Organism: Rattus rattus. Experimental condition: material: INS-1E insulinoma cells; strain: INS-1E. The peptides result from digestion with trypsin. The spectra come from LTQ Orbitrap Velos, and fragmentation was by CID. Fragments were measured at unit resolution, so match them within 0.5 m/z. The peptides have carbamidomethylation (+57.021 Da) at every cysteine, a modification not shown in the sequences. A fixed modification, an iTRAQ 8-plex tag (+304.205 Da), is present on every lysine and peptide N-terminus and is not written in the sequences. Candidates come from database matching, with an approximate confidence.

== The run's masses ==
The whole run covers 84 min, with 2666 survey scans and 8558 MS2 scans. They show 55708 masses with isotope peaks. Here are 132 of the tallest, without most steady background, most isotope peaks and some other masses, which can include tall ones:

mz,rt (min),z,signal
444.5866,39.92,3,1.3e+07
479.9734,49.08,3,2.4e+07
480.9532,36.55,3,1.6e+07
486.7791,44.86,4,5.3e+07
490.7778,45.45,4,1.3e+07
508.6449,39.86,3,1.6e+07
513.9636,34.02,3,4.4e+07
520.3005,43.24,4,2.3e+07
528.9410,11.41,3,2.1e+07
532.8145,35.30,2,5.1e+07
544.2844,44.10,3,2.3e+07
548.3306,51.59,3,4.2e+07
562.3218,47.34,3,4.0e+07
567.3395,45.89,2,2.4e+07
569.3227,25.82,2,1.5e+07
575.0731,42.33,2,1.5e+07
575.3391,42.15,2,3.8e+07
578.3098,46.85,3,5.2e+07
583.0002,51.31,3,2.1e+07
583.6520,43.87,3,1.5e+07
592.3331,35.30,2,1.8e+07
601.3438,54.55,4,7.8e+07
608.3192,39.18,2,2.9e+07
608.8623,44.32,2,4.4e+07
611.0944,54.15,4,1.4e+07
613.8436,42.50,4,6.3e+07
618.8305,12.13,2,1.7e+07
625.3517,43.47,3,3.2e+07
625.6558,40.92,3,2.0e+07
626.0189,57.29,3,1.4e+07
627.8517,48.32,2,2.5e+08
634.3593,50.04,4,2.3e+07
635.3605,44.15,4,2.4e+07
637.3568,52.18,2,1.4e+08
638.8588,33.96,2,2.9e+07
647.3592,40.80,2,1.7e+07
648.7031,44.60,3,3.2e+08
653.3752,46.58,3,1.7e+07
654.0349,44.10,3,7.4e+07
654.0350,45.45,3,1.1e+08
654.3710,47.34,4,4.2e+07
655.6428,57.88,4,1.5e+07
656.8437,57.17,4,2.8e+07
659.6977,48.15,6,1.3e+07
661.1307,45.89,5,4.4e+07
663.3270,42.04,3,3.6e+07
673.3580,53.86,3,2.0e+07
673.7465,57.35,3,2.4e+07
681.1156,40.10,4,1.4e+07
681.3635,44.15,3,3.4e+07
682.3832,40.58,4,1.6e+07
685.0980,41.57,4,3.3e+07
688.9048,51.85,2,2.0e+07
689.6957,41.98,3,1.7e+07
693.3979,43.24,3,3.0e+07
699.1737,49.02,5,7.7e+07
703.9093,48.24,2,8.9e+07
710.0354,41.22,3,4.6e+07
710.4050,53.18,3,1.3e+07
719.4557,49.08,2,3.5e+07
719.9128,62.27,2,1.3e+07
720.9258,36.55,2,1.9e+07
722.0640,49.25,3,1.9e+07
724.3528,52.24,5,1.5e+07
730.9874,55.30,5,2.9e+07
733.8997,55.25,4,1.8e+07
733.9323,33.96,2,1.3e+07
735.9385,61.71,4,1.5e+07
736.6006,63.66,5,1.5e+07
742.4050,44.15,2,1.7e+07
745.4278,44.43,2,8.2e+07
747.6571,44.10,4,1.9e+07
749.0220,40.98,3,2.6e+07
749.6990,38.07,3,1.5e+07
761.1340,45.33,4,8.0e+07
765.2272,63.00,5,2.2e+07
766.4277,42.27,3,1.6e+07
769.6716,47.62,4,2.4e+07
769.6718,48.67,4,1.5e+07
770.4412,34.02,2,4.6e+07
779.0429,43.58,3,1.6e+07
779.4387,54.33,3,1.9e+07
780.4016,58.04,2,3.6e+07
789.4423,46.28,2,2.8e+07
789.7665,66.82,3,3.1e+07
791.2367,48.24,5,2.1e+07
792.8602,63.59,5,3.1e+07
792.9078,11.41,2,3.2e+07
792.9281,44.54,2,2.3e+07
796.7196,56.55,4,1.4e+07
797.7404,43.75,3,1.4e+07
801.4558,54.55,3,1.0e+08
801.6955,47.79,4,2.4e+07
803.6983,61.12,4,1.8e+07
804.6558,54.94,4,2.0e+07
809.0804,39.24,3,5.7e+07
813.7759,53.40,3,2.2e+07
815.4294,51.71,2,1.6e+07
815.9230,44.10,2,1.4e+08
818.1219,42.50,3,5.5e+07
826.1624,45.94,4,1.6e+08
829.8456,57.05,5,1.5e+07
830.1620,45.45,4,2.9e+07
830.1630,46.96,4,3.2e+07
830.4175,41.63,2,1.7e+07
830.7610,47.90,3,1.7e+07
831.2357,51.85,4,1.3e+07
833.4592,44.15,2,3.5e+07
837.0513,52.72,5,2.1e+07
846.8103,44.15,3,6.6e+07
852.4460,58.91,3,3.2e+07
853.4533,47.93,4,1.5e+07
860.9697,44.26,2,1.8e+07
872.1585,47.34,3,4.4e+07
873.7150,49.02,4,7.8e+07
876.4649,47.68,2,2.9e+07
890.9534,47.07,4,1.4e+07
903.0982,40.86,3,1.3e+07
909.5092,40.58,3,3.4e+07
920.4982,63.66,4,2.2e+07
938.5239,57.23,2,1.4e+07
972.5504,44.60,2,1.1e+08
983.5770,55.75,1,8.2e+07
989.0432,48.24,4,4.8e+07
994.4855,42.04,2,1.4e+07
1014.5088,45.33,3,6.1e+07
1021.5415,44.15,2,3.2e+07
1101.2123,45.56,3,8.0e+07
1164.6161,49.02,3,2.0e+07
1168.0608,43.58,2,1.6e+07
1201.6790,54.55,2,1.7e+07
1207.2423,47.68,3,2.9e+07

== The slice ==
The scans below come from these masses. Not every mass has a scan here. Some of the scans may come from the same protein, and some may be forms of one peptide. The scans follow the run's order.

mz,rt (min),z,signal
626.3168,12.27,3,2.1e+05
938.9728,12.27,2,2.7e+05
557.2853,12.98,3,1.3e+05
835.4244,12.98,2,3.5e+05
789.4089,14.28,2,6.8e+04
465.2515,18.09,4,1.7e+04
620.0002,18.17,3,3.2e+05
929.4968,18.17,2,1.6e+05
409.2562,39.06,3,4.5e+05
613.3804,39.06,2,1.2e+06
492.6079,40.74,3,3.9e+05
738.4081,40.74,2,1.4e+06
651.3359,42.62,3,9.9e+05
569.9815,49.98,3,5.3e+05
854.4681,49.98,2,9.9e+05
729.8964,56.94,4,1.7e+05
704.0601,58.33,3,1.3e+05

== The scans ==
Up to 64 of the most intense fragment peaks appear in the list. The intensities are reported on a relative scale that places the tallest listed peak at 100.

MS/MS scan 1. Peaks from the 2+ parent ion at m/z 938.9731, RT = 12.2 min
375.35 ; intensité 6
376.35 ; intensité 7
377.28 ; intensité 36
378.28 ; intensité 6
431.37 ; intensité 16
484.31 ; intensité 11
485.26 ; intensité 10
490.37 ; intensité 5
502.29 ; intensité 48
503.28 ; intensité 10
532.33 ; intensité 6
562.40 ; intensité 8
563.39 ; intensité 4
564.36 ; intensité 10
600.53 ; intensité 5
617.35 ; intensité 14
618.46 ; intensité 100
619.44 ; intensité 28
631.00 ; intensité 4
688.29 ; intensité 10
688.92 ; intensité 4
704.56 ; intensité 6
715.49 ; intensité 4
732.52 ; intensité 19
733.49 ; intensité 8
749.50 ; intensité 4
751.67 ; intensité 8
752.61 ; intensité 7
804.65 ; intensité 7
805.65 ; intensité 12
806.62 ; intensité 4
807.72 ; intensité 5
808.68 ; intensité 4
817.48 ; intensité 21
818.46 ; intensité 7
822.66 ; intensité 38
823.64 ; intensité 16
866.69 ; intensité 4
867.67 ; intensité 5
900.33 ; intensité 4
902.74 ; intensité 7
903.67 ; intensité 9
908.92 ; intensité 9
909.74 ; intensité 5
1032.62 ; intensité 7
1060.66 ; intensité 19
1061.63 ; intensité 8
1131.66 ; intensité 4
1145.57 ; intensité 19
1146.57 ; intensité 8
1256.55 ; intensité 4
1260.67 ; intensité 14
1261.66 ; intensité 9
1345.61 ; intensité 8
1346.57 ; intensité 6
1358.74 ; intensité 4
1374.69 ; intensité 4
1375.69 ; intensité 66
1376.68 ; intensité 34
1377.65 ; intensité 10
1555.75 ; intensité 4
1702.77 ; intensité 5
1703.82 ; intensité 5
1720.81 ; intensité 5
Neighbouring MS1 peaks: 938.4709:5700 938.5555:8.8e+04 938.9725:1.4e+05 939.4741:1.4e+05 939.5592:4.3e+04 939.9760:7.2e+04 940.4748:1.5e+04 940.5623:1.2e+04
Interpretation: ARAEAQEAEDQQAR
Match confidence: 0.99
Lower-ranked matches: none close
Ions assigned: 376.35 = b1, 484.31 = y4-H2O, 502.29 = y4, 503.28 = y4 isotope, 532.33 = b2, 564.36 = y10-H2O++, 617.35 = y5, 688.29 = b10++, 704.56 = a4, 715.49 = b4-NH3, 732.52 = b4, 733.49 = b4 isotope, 817.48 = y7, 818.46 = y7 isotope, 903.67 = a6, 1032.62 = a7, 1060.66 = b7, 1061.63 = b7 isotope, 1131.66 = b8, 1145.57 = y10, 1146.57 = y10 isotope, 1256.55 = y11-H2O, 1260.67 = b9, 1261.66 = b9 isotope, 1345.61 = y12, 1346.57 = y12 isotope, 1358.74 = b10-NH3, 1375.69 = b10, 1376.68 = b10 isotope, 1702.77 = b13, 1703.82 = b13 isotope

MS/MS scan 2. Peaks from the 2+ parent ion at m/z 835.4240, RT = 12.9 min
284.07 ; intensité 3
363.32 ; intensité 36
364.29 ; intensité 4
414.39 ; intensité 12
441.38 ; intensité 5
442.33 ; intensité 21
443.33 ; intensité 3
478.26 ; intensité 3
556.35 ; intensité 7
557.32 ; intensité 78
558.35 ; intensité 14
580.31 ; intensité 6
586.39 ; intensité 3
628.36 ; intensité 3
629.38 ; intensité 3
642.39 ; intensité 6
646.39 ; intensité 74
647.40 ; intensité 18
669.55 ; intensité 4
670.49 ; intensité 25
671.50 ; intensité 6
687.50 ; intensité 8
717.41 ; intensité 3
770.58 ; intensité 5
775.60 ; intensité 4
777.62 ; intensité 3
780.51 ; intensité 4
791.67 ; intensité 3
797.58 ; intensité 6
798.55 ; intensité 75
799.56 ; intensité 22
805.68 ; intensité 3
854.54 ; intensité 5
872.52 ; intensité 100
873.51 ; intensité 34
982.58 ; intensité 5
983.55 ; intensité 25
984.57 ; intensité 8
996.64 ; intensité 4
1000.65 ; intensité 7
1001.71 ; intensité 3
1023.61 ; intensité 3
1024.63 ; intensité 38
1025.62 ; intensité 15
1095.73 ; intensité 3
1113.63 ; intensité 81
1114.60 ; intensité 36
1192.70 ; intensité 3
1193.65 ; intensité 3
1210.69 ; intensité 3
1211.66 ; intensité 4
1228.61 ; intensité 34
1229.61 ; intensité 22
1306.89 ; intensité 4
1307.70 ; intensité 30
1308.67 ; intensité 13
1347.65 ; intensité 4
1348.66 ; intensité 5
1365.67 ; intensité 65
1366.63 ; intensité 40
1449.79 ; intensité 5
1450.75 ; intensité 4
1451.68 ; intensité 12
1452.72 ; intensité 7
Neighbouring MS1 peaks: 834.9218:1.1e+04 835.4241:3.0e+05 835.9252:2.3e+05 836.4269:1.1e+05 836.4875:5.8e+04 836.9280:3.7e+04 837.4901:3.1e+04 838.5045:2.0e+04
Interpretation: HDLQPEPADSTR
Match confidence: 0.99
Lower-ranked matches: none close
Ions assigned: 363.32 = y3, 364.29 = y3 isotope, 414.39 = a1, 442.33 = b1, 443.33 = b1 isotope, 478.26 = y4, 557.32 = b2, 558.35 = b2 isotope, 628.36 = y6-H2O, 629.38 = y6-NH3, 642.39 = a3, 646.39 = y6, 647.40 = y6 isotope, 670.49 = b3, 671.50 = b3 isotope, 770.58 = a4, 780.51 = b4-H2O, 798.55 = b4, 799.56 = b4 isotope, 854.54 = y8-H2O, 872.52 = y8, 873.51 = y8 isotope, 982.58 = y9-H2O, 983.55 = y9-NH3, 984.57 = y9-NH3 isotope, 996.64 = a6, 1000.65 = y9, 1001.71 = y9 isotope, 1024.63 = b6, 1025.62 = b6 isotope, 1095.73 = y10-H2O, 1113.63 = y10, 1114.60 = y10 isotope, 1192.70 = b8, 1210.69 = y11-H2O, 1211.66 = y11-NH3, 1228.61 = y11, 1229.61 = y11 isotope, 1307.70 = b9, 1308.67 = b9 isotope

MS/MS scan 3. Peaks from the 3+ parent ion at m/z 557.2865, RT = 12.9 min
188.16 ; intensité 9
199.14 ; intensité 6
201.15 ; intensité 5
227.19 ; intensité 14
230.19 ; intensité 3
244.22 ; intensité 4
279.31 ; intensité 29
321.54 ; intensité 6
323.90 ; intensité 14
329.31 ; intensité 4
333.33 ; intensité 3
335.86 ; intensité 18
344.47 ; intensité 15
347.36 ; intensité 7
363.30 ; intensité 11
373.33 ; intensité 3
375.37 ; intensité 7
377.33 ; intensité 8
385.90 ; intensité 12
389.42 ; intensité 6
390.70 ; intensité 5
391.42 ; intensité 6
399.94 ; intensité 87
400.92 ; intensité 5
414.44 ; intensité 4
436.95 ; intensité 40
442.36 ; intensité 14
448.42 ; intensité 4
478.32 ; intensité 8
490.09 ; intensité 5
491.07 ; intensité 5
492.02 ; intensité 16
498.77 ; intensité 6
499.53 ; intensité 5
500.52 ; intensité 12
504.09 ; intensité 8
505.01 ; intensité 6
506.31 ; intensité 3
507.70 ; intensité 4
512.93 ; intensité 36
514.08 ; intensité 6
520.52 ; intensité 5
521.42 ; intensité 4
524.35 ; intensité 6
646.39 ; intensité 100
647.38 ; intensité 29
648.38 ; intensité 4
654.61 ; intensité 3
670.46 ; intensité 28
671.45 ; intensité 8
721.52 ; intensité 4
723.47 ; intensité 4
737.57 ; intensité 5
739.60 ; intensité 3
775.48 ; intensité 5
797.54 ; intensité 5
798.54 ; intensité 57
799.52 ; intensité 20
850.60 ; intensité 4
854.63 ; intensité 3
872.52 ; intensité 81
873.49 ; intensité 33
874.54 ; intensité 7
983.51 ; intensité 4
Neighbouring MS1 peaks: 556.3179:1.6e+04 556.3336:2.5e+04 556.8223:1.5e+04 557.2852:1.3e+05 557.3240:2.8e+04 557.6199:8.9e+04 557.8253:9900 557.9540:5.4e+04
Same neutral mass as scan 2, in a different charge state and at about the same time. Shared peaks include that scan's b1, b3, b4, y3, y4, y6 and y8.
Interpretation: HDLQPEPADSTR
Match confidence: 0.99
Lower-ranked matches: none close
Ions assigned: 279.31 = b2++, 323.90 = y6++, 335.86 = b3++, 363.30 = y3, 399.94 = b4++, 414.44 = a1, 436.95 = y8++, 442.36 = b1, 478.32 = y4, 492.02 = y9-H2O++, 512.93 = b6++, 646.39 = y6, 647.38 = y6 isotope, 654.61 = b9++, 670.46 = b3, 671.45 = b3 isotope, 775.48 = y7, 798.54 = b4, 799.52 = b4 isotope, 872.52 = y8, 873.49 = y8 isotope

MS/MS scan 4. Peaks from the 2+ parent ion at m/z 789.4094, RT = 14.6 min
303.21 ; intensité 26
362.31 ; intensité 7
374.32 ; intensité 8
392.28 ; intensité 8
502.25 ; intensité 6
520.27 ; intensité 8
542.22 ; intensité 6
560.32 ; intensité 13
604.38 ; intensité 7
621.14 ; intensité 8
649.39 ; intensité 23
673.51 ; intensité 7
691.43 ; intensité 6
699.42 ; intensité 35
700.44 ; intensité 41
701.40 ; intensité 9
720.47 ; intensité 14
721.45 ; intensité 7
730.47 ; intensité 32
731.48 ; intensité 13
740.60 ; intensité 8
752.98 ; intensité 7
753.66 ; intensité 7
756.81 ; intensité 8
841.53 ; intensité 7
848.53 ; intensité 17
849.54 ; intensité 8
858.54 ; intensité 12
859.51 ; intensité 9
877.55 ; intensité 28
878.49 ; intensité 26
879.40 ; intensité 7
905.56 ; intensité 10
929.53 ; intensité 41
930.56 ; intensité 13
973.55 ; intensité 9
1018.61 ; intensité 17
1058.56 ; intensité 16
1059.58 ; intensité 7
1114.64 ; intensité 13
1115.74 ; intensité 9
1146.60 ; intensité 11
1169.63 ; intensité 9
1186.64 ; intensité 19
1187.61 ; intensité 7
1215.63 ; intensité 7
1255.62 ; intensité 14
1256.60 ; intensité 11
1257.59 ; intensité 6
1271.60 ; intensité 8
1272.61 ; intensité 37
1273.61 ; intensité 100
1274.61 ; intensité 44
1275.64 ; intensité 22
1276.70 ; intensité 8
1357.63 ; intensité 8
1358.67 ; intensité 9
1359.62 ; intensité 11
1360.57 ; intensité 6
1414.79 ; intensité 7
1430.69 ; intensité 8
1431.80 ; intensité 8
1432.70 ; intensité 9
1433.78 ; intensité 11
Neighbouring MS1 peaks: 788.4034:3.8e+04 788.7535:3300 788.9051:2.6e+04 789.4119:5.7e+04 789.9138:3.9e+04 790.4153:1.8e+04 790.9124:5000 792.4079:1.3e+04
Interpretation: SQEAQGLQEQR
Match confidence: 0.99
Lower-ranked matches: none close
Ions assigned: 303.21 = y2, 392.28 = b1, 502.25 = b2-H2O, 520.27 = b2, 542.22 = y4-H2O, 560.32 = y4, 649.39 = b3, 673.51 = y5, 720.47 = b4, 721.45 = b4 isotope, 730.47 = y6, 731.48 = y6 isotope, 841.53 = y7-NH3, 848.53 = b5, 849.54 = b5 isotope, 858.54 = y7, 877.55 = a6, 905.56 = b6, 929.53 = y8, 930.56 = y8 isotope, 1018.61 = b7, 1058.56 = y9, 1059.58 = y9 isotope, 1146.60 = b8, 1169.63 = y10-NH3, 1186.64 = y10, 1187.61 = y10 isotope

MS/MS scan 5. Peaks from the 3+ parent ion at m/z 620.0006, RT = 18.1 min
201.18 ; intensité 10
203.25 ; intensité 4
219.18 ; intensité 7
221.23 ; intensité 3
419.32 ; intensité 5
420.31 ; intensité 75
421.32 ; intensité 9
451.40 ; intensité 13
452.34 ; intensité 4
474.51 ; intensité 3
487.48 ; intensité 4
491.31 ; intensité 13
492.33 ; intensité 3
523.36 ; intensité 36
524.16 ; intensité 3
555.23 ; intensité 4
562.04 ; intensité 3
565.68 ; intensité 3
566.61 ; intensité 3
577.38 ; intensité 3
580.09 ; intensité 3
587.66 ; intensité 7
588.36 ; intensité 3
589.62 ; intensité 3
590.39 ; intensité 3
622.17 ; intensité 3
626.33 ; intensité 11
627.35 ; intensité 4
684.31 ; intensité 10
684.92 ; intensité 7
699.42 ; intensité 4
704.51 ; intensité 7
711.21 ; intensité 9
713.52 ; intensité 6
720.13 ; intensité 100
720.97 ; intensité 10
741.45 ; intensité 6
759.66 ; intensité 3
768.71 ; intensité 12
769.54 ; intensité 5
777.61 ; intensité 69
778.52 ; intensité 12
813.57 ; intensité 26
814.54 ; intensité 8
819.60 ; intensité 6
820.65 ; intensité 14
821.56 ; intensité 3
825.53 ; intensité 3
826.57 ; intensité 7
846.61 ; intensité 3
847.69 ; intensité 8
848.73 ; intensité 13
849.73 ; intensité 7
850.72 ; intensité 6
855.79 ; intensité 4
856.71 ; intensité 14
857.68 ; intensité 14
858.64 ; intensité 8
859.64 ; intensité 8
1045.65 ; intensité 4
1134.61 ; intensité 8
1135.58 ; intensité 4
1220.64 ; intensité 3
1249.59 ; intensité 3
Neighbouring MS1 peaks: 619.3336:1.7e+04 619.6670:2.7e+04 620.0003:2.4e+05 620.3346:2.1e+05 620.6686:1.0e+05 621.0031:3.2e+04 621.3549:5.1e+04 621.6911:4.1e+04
Interpretation: DAPGREDNTFK
Match confidence: 0.99
Lower-ranked matches: none close
Ions assigned: 420.31 = b1, 421.32 = b1 isotope, 451.40 = y1, 452.34 = y1 isotope, 491.31 = b2, 492.33 = b2 isotope, 523.36 = b7++, 588.36 = b3, 684.31 = y9++, 699.42 = y3, 704.51 = b10++, 711.21 = y10-H2O++, 720.13 = y10++, 813.57 = y4, 814.54 = y4 isotope, 1045.65 = b7

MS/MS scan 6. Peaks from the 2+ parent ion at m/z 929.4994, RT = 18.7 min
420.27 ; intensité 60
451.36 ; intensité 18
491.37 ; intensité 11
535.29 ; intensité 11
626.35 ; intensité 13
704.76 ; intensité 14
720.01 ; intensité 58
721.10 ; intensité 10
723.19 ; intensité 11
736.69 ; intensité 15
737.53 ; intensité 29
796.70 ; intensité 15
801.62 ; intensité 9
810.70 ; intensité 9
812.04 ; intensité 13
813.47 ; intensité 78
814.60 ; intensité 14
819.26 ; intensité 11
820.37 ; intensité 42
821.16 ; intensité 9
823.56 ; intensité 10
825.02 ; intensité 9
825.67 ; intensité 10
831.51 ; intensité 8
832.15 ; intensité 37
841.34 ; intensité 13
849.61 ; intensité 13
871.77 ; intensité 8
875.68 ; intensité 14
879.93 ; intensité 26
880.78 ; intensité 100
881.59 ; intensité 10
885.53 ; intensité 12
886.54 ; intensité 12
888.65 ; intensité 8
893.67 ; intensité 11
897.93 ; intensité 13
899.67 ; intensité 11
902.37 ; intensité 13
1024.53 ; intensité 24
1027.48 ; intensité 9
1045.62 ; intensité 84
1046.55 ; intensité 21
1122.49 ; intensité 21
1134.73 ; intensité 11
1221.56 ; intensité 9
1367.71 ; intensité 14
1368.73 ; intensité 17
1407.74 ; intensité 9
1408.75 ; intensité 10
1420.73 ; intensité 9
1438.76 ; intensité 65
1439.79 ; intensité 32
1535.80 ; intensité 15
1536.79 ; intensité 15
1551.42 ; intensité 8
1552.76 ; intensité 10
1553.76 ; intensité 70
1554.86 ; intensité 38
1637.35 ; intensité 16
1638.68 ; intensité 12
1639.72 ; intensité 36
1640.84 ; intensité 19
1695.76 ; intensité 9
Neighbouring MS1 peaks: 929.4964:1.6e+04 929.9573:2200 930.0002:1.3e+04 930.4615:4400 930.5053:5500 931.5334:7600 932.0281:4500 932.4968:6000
Same neutral mass as scan 5, at another charge. The peaks in common include scan 5's b1, b2, b7, y1, y4 and y10++.
Interpretation: DAPGREDNTFK
Match confidence: 0.98
Lower-ranked matches: none close
Ions assigned: 420.27 = b1, 451.36 = y1, 491.37 = b2, 720.01 = y10++, 801.62 = b5, 813.47 = y4, 814.60 = y4 isotope, 1027.48 = b7-H2O, 1045.62 = b7, 1046.55 = b7 isotope, 1367.71 = y9, 1407.74 = b10, 1408.75 = b10 isotope, 1420.73 = y10-H2O, 1438.76 = y10, 1439.79 = y10 isotope

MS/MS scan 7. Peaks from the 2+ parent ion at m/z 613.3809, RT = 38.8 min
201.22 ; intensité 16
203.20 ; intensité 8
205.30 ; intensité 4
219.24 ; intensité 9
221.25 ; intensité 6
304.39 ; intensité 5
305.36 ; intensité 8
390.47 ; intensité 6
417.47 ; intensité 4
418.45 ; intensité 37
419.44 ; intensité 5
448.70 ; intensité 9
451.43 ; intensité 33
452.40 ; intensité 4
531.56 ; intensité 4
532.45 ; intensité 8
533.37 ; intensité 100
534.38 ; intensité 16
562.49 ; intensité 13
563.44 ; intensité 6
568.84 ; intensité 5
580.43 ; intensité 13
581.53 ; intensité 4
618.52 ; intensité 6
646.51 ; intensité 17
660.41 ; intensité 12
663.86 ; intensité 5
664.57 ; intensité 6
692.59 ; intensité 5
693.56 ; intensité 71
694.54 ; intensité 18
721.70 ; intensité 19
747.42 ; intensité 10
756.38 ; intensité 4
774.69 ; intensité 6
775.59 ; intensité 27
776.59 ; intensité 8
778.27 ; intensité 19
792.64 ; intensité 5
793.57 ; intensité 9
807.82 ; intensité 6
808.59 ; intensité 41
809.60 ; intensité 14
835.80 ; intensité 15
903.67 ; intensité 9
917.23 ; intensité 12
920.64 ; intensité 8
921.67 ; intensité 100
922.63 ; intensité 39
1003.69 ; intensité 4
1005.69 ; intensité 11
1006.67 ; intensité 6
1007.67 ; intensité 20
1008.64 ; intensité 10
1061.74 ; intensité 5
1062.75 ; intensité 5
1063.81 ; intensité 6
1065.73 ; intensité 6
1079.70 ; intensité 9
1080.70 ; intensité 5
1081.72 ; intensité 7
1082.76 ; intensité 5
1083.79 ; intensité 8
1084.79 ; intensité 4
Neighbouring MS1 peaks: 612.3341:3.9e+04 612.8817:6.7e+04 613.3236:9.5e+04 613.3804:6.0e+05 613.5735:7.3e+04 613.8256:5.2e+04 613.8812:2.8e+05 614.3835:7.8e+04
Interpretation: LLYLPFR
Match confidence: 0.55
Lower-ranked matches: IYIILMR - 0.35
The fragments do not clearly separate these candidates.
Ions assigned (first sequence): 304.39 = y2-H2O, 305.36 = y2-NH3, 390.47 = a1, 418.45 = b1, 531.56 = b2, 532.45 = y4, 808.59 = y6, 809.60 = y6 isotope

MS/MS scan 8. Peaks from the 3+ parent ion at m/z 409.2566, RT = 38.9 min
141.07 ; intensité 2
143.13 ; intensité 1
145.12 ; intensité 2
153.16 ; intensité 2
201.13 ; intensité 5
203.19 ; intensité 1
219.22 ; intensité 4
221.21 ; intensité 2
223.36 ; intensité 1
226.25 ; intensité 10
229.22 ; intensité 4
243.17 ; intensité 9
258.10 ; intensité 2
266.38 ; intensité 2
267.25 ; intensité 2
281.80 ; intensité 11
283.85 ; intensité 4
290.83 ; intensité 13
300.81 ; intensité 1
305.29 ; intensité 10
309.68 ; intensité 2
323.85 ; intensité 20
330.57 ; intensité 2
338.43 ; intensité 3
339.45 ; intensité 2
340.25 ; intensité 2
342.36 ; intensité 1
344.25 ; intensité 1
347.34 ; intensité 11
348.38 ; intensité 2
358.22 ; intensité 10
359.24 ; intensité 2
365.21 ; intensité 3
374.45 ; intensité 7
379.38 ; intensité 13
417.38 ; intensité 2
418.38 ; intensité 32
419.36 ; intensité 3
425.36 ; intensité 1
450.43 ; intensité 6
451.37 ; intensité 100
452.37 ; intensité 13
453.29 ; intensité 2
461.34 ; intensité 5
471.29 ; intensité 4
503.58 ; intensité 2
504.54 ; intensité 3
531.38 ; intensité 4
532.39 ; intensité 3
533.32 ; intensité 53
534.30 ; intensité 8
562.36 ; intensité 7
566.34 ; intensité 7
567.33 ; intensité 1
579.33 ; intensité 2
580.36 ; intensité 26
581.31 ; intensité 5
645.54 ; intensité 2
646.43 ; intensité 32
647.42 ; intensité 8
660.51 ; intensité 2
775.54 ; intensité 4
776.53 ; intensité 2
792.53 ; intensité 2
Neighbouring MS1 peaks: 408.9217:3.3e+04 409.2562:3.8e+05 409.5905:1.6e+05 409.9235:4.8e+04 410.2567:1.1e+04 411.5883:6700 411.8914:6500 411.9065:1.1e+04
Interpretation: LLYLPFR
Match confidence: 0.75
Lower-ranked matches: IYIILMR - 0.15
The fragments do not clearly separate these candidates.
Ions assigned (first sequence): 305.29 = y2-NH3, 418.38 = b1, 531.38 = b2

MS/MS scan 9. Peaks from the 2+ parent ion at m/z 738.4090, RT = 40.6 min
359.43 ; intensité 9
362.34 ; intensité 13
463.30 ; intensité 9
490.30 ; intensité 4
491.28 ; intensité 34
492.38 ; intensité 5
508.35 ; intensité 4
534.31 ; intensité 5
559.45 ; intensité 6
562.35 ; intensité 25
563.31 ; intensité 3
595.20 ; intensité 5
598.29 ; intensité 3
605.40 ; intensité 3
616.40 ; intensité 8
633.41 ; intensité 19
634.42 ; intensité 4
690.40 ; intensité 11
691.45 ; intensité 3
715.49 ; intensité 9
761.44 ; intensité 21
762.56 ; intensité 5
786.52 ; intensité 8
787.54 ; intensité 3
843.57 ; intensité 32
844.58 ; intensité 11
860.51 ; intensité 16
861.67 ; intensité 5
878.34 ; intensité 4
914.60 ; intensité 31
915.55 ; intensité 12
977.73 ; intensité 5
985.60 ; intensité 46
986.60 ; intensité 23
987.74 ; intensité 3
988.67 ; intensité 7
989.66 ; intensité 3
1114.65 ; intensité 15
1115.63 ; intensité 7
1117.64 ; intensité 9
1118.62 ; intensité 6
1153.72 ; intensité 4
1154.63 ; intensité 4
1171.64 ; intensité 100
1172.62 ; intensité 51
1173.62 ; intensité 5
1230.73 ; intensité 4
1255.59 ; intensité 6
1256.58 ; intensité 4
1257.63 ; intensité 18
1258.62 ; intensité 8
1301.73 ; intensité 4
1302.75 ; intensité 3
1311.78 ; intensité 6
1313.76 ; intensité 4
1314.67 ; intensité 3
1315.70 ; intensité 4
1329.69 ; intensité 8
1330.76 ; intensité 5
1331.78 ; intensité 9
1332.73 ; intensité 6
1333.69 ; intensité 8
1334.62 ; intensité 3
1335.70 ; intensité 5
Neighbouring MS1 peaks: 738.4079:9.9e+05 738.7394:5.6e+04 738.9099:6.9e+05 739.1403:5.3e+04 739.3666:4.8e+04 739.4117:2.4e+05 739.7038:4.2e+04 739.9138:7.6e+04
Interpretation: GEAAGAVQELAR
Match confidence: 0.99
Lower-ranked matches: none close
Ions assigned: 359.43 = y3, 362.34 = b1, 463.30 = a2, 491.28 = b2, 492.38 = b2 isotope, 534.31 = a3, 562.35 = b3, 563.31 = b3 isotope, 598.29 = y5-H2O, 605.40 = a4, 616.40 = y5, 633.41 = b4, 634.42 = b4 isotope, 690.40 = b5, 691.45 = b5 isotope, 715.49 = y6, 761.44 = b6, 762.56 = b6 isotope, 786.52 = y7, 787.54 = y7 isotope, 843.57 = y8, 844.58 = y8 isotope, 860.51 = b7, 861.67 = b7 isotope, 914.60 = y9, 915.55 = y9 isotope, 985.60 = y10, 986.60 = y10 isotope, 988.67 = b8, 989.66 = b8 isotope, 1114.65 = y11, 1115.63 = y11 isotope, 1117.64 = b9, 1118.62 = b9 isotope, 1230.73 = b10, 1301.73 = b11, 1302.75 = b11 isotope

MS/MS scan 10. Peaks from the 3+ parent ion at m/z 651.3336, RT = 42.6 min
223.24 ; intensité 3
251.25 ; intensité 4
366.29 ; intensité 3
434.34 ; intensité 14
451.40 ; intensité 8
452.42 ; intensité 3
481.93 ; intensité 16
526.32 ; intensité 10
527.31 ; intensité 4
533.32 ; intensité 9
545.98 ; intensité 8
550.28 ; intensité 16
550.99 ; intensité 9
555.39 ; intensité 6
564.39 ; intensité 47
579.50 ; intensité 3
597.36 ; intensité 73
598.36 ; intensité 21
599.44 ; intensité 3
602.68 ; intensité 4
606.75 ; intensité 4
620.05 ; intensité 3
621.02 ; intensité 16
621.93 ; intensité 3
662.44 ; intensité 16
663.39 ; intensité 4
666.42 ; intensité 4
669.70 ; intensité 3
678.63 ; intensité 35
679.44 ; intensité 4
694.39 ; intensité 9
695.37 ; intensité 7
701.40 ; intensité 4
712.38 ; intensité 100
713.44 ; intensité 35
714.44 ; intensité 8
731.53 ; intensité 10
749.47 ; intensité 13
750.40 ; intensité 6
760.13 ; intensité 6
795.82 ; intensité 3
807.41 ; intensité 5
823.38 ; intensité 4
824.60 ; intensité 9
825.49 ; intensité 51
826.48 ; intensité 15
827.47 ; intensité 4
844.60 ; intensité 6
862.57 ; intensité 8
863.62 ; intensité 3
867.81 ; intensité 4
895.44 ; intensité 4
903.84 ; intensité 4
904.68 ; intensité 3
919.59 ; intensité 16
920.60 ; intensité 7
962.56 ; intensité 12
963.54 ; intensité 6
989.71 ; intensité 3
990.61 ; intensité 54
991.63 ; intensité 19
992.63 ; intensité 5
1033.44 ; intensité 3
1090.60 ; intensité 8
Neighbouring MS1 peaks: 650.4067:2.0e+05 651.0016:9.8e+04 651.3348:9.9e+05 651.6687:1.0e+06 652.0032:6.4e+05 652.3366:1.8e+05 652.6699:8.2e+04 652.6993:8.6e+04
Interpretation: EVESIGAHLN(deam)AYSTR
Match confidence: 0.90
Lower-ranked matches: none close
Ions assigned: 434.34 = b1, 481.93 = y8++, 526.32 = y4, 527.31 = y4 isotope, 533.32 = b2, 545.98 = y10++, 555.39 = b8-H2O++, 564.39 = b8++, 597.36 = y5, 598.36 = y5 isotope, 621.02 = b9++, 662.44 = b3, 663.39 = b3 isotope, 678.63 = b10++, 694.39 = y6-H2O, 712.38 = y6, 713.44 = y6 isotope, 731.53 = b4-H2O, 749.47 = b4, 750.40 = b4 isotope, 760.13 = y14++, 825.49 = y7, 826.48 = y7 isotope, 844.60 = b5-H2O, 862.57 = b5, 863.62 = b5 isotope, 919.59 = b6, 920.60 = b6 isotope, 962.56 = y8, 963.54 = y8 isotope, 990.61 = b7, 991.63 = b7 isotope, 1090.60 = y10

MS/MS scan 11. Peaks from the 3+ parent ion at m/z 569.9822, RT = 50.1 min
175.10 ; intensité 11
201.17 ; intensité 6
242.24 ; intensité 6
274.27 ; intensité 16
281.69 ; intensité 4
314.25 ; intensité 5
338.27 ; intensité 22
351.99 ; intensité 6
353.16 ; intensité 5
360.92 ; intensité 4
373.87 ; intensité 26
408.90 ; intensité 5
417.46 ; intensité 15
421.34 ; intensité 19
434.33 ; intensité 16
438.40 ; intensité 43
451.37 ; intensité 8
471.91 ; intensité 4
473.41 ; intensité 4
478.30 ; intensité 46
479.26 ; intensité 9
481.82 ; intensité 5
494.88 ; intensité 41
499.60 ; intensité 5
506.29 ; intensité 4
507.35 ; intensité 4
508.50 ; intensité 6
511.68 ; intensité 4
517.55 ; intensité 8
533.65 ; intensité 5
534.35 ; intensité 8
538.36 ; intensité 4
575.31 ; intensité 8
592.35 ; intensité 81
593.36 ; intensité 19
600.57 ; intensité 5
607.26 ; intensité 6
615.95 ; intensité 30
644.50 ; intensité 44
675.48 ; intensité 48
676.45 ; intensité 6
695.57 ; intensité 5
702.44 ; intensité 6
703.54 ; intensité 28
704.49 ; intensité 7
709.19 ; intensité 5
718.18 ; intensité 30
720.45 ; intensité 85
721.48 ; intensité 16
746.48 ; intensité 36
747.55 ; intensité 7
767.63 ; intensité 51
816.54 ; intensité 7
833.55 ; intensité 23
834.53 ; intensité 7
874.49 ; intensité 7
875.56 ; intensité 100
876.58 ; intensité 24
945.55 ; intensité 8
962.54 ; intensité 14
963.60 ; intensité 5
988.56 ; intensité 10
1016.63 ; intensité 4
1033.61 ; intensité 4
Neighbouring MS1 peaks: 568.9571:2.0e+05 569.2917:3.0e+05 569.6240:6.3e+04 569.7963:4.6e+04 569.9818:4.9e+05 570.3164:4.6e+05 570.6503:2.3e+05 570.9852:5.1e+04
Interpretation: EQLAELQNGFVR
Match confidence: 0.99
Lower-ranked matches: none close
Ions assigned: 175.10 = y1, 274.27 = y2, 338.27 = b3++, 360.92 = y6++, 373.87 = b4++, 417.46 = y7++, 421.34 = y3, 434.33 = b1, 438.40 = b5++, 478.30 = y4, 479.26 = y4 isotope, 481.82 = y8++, 494.88 = b6++, 517.55 = y9++, 534.35 = a2, 575.31 = y5-NH3, 592.35 = y5, 593.36 = y5 isotope, 615.95 = b8++, 644.50 = b9++, 675.48 = b3, 676.45 = b3 isotope, 718.18 = b10++, 720.45 = y6, 721.48 = y6 isotope, 746.48 = b4, 747.55 = b4 isotope, 767.63 = b11++, 816.54 = y7-NH3, 833.55 = y7, 834.53 = y7 isotope, 875.56 = b5, 876.58 = b5 isotope, 945.55 = y8-NH3, 962.54 = y8, 963.60 = y8 isotope, 988.56 = b6, 1016.63 = y9-NH3, 1033.61 = y9

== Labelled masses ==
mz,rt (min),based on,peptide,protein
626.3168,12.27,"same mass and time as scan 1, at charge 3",ARAEAQEAEDQQAR,Pcsk1n
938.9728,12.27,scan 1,ARAEAQEAEDQQAR,Pcsk1n
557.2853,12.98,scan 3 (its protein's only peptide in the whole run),HDLQPEPADSTR,Cnnm3 (rests on one peptide)
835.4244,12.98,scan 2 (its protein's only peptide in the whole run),HDLQPEPADSTR,Cnnm3 (rests on one peptide)
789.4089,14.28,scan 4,SQEAQGLQEQR,Golga2
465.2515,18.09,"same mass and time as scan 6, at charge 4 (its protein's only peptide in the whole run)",DAPGREDNTFK,Mbp (rests on one peptide)
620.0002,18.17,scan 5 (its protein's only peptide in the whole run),DAPGREDNTFK,Mbp (rests on one peptide)
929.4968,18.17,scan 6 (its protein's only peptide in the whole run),DAPGREDNTFK,Mbp (rests on one peptide)
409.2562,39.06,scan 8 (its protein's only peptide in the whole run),LLYLPFR (uncertain),"Acp3, if the peptide is right (rests on one peptide)"
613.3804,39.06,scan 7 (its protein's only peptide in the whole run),LLYLPFR (uncertain),"Acp3, if the peptide is right (rests on one peptide)"
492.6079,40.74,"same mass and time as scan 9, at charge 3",GEAAGAVQELAR,Pcsk1n
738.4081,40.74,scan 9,GEAAGAVQELAR,Pcsk1n
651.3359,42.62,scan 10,EVESIGAHLN(deam)AYSTR,Uqcrc1
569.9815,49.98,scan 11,EQLAELQNGFVR,Golga2
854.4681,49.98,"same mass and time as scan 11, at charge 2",EQLAELQNGFVR,Golga2
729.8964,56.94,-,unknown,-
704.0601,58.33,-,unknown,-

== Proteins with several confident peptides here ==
- Scans 1 and 9: 2 peptides of ProSAAS (Pcsk1n, Q9QXU9, Rattus norvegicus). These scans cover residues 66-77 and 91-104 of its 260 residues.
- Scans 4 and 11: 2 peptides of Golgin subfamily A member 2 (Golga2, Q62839, Rattus norvegicus). These scans cover residues 547-558 and 602-612 of its 998 residues.